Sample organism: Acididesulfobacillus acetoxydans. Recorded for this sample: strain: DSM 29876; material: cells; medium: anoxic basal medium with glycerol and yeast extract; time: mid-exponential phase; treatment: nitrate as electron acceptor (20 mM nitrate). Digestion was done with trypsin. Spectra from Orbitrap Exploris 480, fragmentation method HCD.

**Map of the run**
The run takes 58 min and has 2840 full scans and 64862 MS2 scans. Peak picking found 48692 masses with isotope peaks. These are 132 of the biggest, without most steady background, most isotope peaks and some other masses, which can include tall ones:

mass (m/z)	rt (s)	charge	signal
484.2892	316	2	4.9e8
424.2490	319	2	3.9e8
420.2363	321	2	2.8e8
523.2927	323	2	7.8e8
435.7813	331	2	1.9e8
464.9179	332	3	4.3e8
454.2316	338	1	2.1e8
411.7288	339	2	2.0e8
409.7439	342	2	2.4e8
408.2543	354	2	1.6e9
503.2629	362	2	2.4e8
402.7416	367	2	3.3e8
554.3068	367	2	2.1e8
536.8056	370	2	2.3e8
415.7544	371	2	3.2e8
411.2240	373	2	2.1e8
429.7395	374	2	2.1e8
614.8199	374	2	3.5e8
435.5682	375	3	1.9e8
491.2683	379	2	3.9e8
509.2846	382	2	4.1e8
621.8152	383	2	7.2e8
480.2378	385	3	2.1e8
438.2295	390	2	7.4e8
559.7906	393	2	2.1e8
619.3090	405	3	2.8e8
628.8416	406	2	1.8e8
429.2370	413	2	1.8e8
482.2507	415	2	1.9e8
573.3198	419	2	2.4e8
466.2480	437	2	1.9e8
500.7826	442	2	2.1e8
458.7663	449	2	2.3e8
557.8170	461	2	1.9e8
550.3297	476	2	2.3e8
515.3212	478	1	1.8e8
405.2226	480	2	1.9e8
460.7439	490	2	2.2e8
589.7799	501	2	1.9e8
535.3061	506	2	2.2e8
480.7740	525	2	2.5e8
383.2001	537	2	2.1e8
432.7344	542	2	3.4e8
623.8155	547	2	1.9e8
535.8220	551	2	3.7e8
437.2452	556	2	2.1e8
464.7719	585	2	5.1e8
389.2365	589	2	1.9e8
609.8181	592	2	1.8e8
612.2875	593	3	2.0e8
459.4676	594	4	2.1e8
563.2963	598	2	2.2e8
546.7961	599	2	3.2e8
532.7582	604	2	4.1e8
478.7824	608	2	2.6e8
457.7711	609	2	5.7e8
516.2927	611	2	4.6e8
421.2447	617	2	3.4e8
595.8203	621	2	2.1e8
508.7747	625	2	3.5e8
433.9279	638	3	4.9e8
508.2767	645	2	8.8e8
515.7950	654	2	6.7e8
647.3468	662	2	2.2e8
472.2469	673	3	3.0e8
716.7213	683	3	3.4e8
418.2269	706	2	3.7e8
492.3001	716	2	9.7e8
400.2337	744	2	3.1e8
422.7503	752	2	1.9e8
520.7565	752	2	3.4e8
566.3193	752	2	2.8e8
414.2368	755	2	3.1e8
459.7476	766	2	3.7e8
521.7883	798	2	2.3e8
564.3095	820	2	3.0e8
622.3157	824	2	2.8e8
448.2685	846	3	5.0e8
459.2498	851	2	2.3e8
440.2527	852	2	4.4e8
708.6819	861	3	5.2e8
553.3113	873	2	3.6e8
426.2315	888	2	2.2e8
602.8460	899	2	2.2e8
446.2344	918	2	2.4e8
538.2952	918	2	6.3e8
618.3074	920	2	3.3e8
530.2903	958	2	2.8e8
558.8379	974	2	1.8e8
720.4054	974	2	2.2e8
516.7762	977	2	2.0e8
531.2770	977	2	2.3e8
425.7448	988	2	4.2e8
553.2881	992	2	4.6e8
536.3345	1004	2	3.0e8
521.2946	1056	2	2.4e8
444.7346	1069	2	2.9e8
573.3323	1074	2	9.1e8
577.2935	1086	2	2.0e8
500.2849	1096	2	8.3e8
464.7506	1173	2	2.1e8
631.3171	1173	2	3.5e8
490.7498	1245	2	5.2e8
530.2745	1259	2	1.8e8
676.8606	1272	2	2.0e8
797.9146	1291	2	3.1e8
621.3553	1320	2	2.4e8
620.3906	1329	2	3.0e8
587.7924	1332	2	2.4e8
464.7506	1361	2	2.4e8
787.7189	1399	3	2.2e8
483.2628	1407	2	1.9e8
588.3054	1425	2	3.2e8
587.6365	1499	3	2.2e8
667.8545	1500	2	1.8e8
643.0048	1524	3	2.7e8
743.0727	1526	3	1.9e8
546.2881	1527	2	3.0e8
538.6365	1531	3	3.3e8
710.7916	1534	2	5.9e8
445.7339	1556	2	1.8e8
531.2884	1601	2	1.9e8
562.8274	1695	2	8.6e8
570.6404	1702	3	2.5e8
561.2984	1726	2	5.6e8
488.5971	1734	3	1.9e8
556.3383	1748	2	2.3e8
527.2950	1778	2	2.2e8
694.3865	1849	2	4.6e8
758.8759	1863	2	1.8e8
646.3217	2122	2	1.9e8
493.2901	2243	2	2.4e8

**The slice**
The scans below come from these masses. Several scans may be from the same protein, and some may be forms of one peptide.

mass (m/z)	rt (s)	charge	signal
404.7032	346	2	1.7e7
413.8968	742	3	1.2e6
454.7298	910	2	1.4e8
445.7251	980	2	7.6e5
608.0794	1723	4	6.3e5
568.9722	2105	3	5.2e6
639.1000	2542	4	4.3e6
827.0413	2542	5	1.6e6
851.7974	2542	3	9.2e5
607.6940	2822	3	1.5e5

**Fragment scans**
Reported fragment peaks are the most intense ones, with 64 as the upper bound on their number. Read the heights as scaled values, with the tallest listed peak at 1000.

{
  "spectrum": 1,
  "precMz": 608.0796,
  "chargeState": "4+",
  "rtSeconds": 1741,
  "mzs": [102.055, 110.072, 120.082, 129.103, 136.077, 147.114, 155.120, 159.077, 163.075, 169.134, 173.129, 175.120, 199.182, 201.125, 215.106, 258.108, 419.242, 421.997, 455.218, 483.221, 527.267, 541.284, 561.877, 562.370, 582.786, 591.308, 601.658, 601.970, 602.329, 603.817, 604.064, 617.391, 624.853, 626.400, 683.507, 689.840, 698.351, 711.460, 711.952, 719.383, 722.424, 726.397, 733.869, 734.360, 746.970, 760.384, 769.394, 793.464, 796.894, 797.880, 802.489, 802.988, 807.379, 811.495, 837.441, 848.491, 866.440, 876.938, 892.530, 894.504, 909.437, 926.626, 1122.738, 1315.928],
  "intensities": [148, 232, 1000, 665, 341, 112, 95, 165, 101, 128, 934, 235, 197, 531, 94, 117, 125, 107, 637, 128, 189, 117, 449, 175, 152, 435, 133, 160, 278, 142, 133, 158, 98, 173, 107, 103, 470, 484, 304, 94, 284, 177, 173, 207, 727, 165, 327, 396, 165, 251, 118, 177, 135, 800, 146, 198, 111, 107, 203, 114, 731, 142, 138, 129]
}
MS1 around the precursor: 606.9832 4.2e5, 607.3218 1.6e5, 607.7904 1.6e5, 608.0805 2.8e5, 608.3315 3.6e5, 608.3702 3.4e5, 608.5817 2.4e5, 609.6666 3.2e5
Best hit: KAEGNPKDAAAQVDAAVASFVNKK [probable, 90%]
Protein: Tetratricopeptide repeat (DEACI_0240, A0A8S0WKU4)
Fragment matches: {"y1": 147.114, "y6": 722.424, "y7": 793.464, "y8": 892.530, "y12^2": 624.853, "b11^2": 527.267, "b12^2": 591.308, "b14^2": 698.351, "b15^2": 733.869, "b16^2": 769.394, "y1-H2O": 129.103, "b5-NH3": 483.221, "b12-NH3^2": 582.786, "b14-NH3^2": 689.840, "b16-H2O^2": 760.384, "parent-NH3^4": 603.817, "int. AEG": 258.108, "imm E": 102.055, "imm F": 120.082, "parent-NH3^4+i": 604.064}

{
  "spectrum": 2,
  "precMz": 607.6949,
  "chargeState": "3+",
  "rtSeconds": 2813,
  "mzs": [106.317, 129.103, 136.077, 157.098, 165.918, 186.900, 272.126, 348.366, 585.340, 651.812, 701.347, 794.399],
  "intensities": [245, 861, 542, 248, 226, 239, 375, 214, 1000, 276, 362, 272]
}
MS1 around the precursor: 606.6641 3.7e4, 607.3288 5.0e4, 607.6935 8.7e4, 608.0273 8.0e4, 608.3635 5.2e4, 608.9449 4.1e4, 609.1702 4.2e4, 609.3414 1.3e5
Best hit: GVDIPLSVLQTLPEALR [uncertain, 60%] or another sequence or form [uncertain, 40%]
Protein: 2Fe-2S ferredoxin-type iron-sulfur binding domain protein (DEACI_1302, A0A8S0WPD4), if the peptide is right
Fragment matches: {"y5": 585.340, "b2": 157.098, "b3": 272.126, "a2": 129.103}

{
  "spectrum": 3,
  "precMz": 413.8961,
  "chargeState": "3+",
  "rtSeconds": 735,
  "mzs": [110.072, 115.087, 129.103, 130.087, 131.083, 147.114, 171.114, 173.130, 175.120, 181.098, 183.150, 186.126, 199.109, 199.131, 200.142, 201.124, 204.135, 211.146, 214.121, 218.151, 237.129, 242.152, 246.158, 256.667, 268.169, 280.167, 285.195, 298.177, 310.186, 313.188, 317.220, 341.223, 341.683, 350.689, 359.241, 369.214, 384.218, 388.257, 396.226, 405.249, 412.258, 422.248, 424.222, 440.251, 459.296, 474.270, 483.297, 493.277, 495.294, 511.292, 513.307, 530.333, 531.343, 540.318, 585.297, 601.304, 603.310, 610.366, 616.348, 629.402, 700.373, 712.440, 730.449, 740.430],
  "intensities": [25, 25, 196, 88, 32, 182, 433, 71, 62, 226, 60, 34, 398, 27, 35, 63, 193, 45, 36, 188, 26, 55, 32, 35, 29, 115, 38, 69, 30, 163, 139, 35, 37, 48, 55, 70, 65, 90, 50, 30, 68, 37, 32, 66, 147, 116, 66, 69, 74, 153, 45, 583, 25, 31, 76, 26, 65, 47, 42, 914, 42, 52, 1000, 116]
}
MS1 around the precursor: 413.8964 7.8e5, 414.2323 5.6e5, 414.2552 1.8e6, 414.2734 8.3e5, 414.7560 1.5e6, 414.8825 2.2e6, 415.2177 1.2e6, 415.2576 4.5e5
Best hit: GTGKLT(-h2o)PEDIAR [outside chance, 20%] or GT(-h2o)GKLTPEDIAR [outside chance, 20%] or another sequence or form [uncertain, 60%]
These differ only in where the modification sits.
Protein: 2Fe-2S ferredoxin-type iron-sulfur binding domain protein (DEACI_1302, A0A8S0WPD4), if the peptide is right
Fragment matches under the best match: {"y1": 175.120, "y2": 246.158, "y3": 359.241, "y4": 474.270, "y5": 603.310, "y6": 700.373, "y6^2": 350.689, "b6": 540.318, "y5-H2O": 585.297, "y6-H2O^2": 341.683, "b5-NH3": 440.251, "b7-H2O^2": 310.186, "a2": 131.083}

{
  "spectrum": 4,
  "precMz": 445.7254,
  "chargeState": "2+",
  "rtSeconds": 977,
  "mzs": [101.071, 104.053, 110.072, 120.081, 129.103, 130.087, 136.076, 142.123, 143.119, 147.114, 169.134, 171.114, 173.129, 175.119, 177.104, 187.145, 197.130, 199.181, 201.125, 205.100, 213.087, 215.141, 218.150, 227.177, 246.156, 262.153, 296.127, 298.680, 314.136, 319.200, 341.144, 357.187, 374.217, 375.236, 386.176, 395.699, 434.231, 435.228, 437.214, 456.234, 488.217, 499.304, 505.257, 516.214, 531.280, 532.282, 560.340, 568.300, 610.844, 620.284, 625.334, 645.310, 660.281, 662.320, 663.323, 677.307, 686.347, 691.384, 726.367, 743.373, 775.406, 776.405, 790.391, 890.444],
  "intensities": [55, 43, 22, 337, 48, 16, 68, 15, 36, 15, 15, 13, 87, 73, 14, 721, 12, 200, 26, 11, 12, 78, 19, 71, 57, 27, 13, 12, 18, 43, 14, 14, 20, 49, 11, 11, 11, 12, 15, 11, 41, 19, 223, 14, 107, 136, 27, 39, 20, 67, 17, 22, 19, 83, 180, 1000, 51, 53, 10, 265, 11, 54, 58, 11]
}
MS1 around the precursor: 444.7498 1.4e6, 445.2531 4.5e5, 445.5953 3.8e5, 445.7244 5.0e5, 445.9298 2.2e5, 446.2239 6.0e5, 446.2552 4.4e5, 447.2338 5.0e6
Best hit: FGD(-h2o)DVISR [outside chance, 30%] or FGDD(-h2o)VISR [outside chance, 30%] or another sequence or form [uncertain, 40%]
These differ only in where the modification sits.
Protein: 2Fe-2S ferredoxin-type iron-sulfur binding domain protein (DEACI_1302, A0A8S0WPD4), if the peptide is right
Fragment matches under the best match: {"y1": 175.119, "y2": 262.153, "y3": 375.236, "y6": 686.347, "y7": 743.373, "b2": 205.100, "b5": 516.214, "a2": 177.104, "a5": 488.217, "parent-NH3^2": 437.214, "parent": 890.444, "imm F": 120.081}

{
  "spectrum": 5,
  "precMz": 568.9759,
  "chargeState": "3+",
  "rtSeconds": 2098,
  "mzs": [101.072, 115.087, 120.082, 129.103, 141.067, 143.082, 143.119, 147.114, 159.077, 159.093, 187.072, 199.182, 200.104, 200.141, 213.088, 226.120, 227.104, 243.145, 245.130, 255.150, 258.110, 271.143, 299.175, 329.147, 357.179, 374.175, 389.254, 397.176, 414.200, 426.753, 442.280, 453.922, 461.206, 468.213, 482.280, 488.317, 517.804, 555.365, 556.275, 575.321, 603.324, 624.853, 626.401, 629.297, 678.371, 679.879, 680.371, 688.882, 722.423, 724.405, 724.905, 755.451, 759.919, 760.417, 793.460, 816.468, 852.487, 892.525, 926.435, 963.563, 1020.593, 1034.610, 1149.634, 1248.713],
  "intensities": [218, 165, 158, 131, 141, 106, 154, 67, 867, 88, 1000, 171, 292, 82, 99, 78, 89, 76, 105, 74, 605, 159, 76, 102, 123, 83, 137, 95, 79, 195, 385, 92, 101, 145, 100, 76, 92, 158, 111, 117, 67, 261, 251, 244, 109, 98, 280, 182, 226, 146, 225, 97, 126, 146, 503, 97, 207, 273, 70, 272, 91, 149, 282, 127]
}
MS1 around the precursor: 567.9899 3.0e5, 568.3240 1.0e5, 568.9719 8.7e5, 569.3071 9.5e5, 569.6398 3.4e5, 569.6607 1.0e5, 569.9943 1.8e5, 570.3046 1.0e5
Relative to scan 1, the neutral mass is about 724.38 Da lighter. The peaks in common include scan 1's y1, y6, y7, y8 and y12^2.
Best hit: DAAAQVDAAVASFVNKK [secure, 99%]
Protein: Tetratricopeptide repeat (DEACI_0240, A0A8S0WKU4)
Fragment matches: {"y1": 147.114, "y3": 389.254, "y4": 488.317, "y6": 722.423, "y7": 793.460, "y8": 892.525, "y9": 963.563, "y9^2": 482.280, "y10": 1034.610, "y10^2": 517.804, "y11": 1149.634, "y11^2": 575.321, "y12": 1248.713, "y12^2": 624.853, "y13^2": 688.882, "y14^2": 724.405, "y15^2": 759.919, "b2": 187.072, "b3": 258.110, "b4": 329.147, "b6": 556.275, "y1-H2O": 129.103, "y13-H2O^2": 679.879, "y13-NH3^2": 680.371, "a2": 159.077, "int. AA-CO": 115.087, "int. AA": 143.082, "int. AQ": 200.104, "int. NK": 243.145, "int. AAQ": 271.143, "int. AQV": 299.175, "int. VDAA": 357.179, "int. AQVD": 414.200, "imm Q": 101.072, "imm F": 120.082, "y14^2+i": 724.905, "y15^2+i": 760.417}

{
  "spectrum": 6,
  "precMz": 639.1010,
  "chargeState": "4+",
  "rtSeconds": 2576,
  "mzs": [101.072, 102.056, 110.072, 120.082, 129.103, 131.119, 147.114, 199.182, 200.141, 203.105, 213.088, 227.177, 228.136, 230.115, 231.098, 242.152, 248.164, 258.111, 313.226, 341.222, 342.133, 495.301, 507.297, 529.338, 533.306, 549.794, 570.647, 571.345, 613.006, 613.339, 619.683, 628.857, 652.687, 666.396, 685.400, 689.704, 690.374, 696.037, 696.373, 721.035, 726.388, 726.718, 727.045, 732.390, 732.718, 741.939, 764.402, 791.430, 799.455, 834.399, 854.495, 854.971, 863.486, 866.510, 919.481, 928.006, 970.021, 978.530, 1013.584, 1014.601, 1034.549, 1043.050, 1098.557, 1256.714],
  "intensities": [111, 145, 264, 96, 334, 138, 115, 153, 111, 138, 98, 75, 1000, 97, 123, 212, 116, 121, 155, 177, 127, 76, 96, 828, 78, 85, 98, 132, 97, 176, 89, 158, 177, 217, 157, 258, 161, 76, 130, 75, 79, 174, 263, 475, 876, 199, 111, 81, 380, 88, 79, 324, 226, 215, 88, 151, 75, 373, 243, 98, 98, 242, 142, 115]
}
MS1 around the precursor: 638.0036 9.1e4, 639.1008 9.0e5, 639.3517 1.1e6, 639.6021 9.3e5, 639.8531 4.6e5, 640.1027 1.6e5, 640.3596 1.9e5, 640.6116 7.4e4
Best hit: GGLLQETEQDLLDKFSLHPLATK [secure, 99%]
Protein: 2Fe-2S ferredoxin-type iron-sulfur binding domain protein (DEACI_1302, A0A8S0WPD4)
Fragment matches: {"y1": 147.114, "y2": 248.164, "y5": 529.338, "y6": 666.396, "y8": 866.510, "y9": 1013.584, "y9^2": 507.297, "y10^2": 571.345, "y11": 1256.714, "y11^2": 628.857, "y12^2": 685.400, "y13^2": 741.939, "y14^2": 799.455, "y14^3": 533.306, "y15^2": 863.486, "y16^2": 928.006, "y17^2": 978.530, "y17^3": 652.687, "y18^2": 1043.050, "b3": 228.136, "b4": 341.222, "y1-H2O": 129.103, "y15-NH3^2": 854.971, "y17-NH3^2": 970.021, "a3": 200.141, "a4": 313.226, "int. LL-CO": 199.182, "int. ET-CO": 203.105, "int. ET-H2O": 213.088, "int. LL": 227.177, "int. QE-CO": 230.115, "int. ET": 231.098, "int. LQ": 242.152, "int. QE": 258.111, "imm Q": 101.072, "imm E": 102.056, "imm H": 110.072, "imm F": 120.082}

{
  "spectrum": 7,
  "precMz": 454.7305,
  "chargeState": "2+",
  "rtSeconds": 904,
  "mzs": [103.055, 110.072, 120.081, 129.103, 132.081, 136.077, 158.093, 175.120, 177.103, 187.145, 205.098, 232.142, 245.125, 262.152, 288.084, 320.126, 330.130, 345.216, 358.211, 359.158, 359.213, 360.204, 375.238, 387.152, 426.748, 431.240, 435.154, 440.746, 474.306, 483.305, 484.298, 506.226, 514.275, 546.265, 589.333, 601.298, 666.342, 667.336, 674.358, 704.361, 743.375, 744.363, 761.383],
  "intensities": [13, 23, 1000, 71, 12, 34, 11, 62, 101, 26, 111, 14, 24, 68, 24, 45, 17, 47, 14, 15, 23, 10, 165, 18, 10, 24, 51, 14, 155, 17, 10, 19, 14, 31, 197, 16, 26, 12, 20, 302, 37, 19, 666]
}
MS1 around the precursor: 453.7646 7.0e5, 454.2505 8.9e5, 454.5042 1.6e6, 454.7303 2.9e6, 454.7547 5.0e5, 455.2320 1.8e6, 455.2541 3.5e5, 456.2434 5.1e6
Best hit: FGDDVISR [secure, 99%]
Protein: 2Fe-2S ferredoxin-type iron-sulfur binding domain protein (DEACI_1302, A0A8S0WPD4)
Fragment matches: {"y1": 175.120, "y2": 262.152, "y3": 375.238, "y4": 474.306, "y5": 589.333, "y6": 704.361, "y7": 761.383, "b2": 205.098, "b3": 320.126, "b4": 435.154, "y1-NH3": 158.093, "y2-NH3": 245.125, "y3-NH3": 358.211, "y7-H2O": 743.375, "y7-NH3": 744.363, "a2": 177.103, "int. GDD": 288.084, "int. DDV": 330.130, "int. GDDV": 387.152, "imm F": 120.081}
Probably mixed in: LVRNPHYFLKDAQGR (4+), giving y2 232.142, y4 431.240, b4 483.305, y5 546.265, y6 674.358

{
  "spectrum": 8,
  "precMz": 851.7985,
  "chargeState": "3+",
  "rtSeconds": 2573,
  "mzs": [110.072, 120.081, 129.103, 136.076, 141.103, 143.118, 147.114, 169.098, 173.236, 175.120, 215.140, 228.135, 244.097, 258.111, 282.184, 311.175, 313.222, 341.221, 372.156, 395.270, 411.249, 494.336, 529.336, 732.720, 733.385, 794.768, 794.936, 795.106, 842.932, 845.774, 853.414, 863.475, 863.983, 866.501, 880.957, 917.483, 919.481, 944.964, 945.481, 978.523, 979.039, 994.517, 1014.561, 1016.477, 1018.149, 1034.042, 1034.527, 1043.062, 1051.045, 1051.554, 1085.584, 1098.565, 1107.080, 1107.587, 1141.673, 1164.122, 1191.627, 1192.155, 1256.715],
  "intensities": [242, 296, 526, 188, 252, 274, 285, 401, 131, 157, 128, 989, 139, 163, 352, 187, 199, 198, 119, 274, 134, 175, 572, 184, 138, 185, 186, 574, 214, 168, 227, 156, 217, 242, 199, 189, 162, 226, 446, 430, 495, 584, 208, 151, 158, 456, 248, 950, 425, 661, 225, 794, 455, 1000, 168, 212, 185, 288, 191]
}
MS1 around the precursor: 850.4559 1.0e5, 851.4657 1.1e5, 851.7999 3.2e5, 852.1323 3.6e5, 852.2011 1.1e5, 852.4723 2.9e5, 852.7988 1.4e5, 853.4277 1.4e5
The same neutral mass as scan 6, in a different charge state and at about the same time. Recurring here: that scan's b4, y1, y5, y8, y11, y15^2, y17^2 and y18^2.
Best hit: GGLLQETEQDLLDKFSLHPLATK [probable, 90%]
Protein: 2Fe-2S ferredoxin-type iron-sulfur binding domain protein (DEACI_1302, A0A8S0WPD4)
Fragment matches: {"y1": 147.114, "y5": 529.336, "y8": 866.501, "y10": 1141.673, "y11": 1256.715, "y15^2": 863.475, "y17^2": 978.523, "y18^2": 1043.062, "y19^2": 1107.080, "b3": 228.135, "b4": 341.221, "y1-H2O": 129.103, "y16-NH3^2": 919.481, "y18-H2O^2": 1034.042, "y18-NH3^2": 1034.527, "y19-NH3^2": 1098.565, "parent-H2O^3": 845.774, "int. PLA": 282.184, "imm H": 110.072, "imm F": 120.081, "y15^2+i": 863.983, "y19^2+i": 1107.587}

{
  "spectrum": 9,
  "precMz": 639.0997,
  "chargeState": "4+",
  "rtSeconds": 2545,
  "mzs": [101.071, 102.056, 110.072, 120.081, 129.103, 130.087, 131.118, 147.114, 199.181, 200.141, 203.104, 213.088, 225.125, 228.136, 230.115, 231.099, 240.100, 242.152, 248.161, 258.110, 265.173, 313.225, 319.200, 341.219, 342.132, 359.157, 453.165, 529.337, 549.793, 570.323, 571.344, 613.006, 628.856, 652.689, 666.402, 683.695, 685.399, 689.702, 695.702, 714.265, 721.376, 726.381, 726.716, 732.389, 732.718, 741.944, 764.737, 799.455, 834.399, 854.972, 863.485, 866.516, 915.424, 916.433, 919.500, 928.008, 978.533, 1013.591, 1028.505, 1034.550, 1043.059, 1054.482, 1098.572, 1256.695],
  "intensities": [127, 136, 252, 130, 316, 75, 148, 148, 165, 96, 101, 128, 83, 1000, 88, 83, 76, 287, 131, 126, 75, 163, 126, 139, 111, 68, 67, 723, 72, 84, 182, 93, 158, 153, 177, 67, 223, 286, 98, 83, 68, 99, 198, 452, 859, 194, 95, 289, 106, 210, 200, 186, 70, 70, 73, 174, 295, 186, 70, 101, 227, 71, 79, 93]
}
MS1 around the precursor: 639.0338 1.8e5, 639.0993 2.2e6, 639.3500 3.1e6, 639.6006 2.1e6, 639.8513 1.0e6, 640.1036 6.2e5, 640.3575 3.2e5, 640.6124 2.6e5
The same neutral mass as scan 8, in a different charge state and at about the same time. Recurring here: scan 8's b3, b4, y1, y5, y8, y15^2, y17^2 and y18^2.
Best hit: GGLLQETEQDLLDKFSLHPLATK [secure, 99%]
Protein: 2Fe-2S ferredoxin-type iron-sulfur binding domain protein (DEACI_1302, A0A8S0WPD4)
Fragment matches: {"y1": 147.114, "y2": 248.161, "y3": 319.200, "y5": 529.337, "y5^2": 265.173, "y6": 666.402, "y8": 866.516, "y9": 1013.591, "y10^2": 571.344, "y11^2": 628.856, "y12^2": 685.399, "y13^2": 741.944, "y14^2": 799.455, "y15^2": 863.485, "y16^2": 928.008, "y17^2": 978.533, "y17^3": 652.689, "y18^2": 1043.059, "y18^3": 695.702, "b3": 228.136, "b4": 341.219, "y1-H2O": 129.103, "y1-NH3": 130.087, "y15-NH3^2": 854.972, "y16-NH3^2": 919.500, "y19-NH3^2": 1098.572, "b10-NH3": 1054.482, "a3": 200.141, "a4": 313.225, "int. ET-CO": 203.104, "int. ET-H2O": 213.088, "int. QE-CO": 230.115, "int. ET": 231.099, "int. QE-H2O": 240.100, "int. LQ": 242.152, "int. QE": 258.110, "int. QET": 359.157, "imm Q": 101.071, "imm E": 102.056, "imm H": 110.072, "imm F": 120.081}

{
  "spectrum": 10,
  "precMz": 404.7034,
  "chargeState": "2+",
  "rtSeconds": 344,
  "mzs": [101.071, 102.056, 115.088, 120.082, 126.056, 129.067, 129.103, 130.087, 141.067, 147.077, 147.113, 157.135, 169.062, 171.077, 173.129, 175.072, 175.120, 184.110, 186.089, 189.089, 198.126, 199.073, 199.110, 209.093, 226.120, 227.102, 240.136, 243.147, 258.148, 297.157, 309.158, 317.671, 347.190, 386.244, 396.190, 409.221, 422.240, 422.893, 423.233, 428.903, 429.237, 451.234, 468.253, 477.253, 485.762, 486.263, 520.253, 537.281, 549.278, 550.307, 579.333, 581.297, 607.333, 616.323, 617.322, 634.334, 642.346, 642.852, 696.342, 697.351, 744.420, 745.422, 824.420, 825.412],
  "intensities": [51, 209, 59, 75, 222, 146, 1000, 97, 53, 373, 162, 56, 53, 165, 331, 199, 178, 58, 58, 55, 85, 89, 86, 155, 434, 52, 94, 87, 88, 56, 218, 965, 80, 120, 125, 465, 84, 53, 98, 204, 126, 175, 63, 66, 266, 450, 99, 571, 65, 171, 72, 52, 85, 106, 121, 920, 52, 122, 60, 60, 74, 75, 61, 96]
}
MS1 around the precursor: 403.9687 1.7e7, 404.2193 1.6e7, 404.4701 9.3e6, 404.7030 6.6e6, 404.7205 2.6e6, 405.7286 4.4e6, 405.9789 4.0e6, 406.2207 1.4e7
Best hit: SSPQYAR [probable, 90%]
Protein: Tetratricopeptide repeat (DEACI_0240, A0A8S0WKU4)
Fragment matches: {"y1": 175.120, "y3": 409.221, "y4": 537.281, "y5": 634.334, "y5^2": 317.671, "b2": 175.072, "y4-NH3": 520.253, "y5-NH3^2": 309.158, "a2": 147.077, "parent-NH3^2": 396.190, "imm Q": 101.071}

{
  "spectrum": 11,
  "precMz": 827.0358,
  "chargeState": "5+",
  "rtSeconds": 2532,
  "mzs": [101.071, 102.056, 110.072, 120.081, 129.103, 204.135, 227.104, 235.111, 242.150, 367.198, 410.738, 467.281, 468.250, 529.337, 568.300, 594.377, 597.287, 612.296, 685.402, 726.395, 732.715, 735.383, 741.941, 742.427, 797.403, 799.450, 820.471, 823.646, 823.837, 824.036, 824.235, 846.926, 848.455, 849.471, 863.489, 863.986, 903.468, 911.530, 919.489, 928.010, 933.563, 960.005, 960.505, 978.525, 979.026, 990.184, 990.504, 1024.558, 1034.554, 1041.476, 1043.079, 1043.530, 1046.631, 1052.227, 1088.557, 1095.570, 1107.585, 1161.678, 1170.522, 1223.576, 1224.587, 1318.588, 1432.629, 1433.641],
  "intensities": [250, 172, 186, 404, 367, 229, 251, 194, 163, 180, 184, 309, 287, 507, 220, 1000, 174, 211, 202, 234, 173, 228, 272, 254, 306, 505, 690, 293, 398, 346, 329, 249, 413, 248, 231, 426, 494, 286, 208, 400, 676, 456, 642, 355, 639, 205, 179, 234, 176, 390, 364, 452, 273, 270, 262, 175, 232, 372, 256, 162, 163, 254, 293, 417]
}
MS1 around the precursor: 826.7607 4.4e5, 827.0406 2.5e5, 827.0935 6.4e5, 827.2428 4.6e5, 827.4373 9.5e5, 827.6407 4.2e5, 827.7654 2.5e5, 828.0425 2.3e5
Relative to scan 6, the neutral mass is about 1577.77 Da heavier. The peaks in common include that scan's y5, y12^2, y13^2, y14^2, y15^2, y16^2 and y17^2.
Best hit: LQEHQVLMEDVQKGGLLQETEQDLLDKFSLHPLATK [probable, 90%]
Protein: 2Fe-2S ferredoxin-type iron-sulfur binding domain protein (DEACI_1302, A0A8S0WPD4)
Fragment matches: {"y5": 529.337, "y12^2": 685.402, "y13^2": 741.941, "y14^2": 799.450, "y15^2": 863.489, "y16^2": 928.010, "y17^2": 978.525, "b2": 242.150, "b6": 735.383, "b7": 848.455, "b10": 1223.576, "b10^2": 612.296, "b15^2": 846.926, "b16^2": 903.468, "b17^2": 960.005, "b19^2": 1088.557, "y1-H2O": 129.103, "y8-NH3": 849.471, "y16-NH3^2": 919.489, "y18-NH3^2": 1034.554, "parent-NH3^5": 823.646, "imm Q": 101.071, "imm E": 102.056, "imm H": 110.072, "imm F": 120.081, "y15^2+i": 863.986, "b17^2+i": 960.505, "y17^2+i": 979.026, "b10+i": 1224.587}
Probably mixed in: RGPIGIPELIDFEDESLETYGK (3+), giving y2 204.135, y3 367.198, y4 468.250, b6 594.377, y5 597.287, y7 797.403, b8 820.471, y9 1041.476, y10 1170.522

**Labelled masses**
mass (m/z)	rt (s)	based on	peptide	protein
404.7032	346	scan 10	SSPQYAR	Tetratricopeptide repeat (A0A8S0WKU4)
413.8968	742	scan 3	GTGKLT(-h2o)PEDIAR (only a guess)	2Fe-2S ferredoxin-type iron-sulfur binding domain protein (A0A8S0WPD4), if the peptide is right
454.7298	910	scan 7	FGDDVISR	2Fe-2S ferredoxin-type iron-sulfur binding domain protein (A0A8S0WPD4)
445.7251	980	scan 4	FGD(-h2o)DVISR (only a guess)	2Fe-2S ferredoxin-type iron-sulfur binding domain protein (A0A8S0WPD4), if the peptide is right
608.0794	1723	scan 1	KAEGNPKDAAAQVDAAVASFVNKK	Tetratricopeptide repeat (A0A8S0WKU4)
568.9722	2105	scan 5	DAAAQVDAAVASFVNKK	Tetratricopeptide repeat (A0A8S0WKU4)
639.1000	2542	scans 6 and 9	GGLLQETEQDLLDKFSLHPLATK	2Fe-2S ferredoxin-type iron-sulfur binding domain protein (A0A8S0WPD4)
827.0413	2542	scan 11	LQEHQVLMEDVQKGGLLQETEQDLLDKFSLHPLATK	2Fe-2S ferredoxin-type iron-sulfur binding domain protein (A0A8S0WPD4)
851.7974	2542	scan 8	GGLLQETEQDLLDKFSLHPLATK	2Fe-2S ferredoxin-type iron-sulfur binding domain protein (A0A8S0WPD4)
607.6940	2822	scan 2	GVDIPLSVLQTLPEALR (uncertain)	2Fe-2S ferredoxin-type iron-sulfur binding domain protein (A0A8S0WPD4), if the peptide is right

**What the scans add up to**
- Scans 1, 5 and 10: 3 peptides of Tetratricopeptide repeat (DEACI_0240, A0A8S0WKU4). These scans cover residues 73-96 and 183-189 of its 198 residues.
- Scans 6, 7, 8, 9 and 11: 3 peptides of 2Fe-2S ferredoxin-type iron-sulfur binding domain protein (DEACI_1302, A0A8S0WPD4). These scans cover residues 95-130 and 247-254 of its 638 residues. Scans 2, 3 and 4 may belong here too.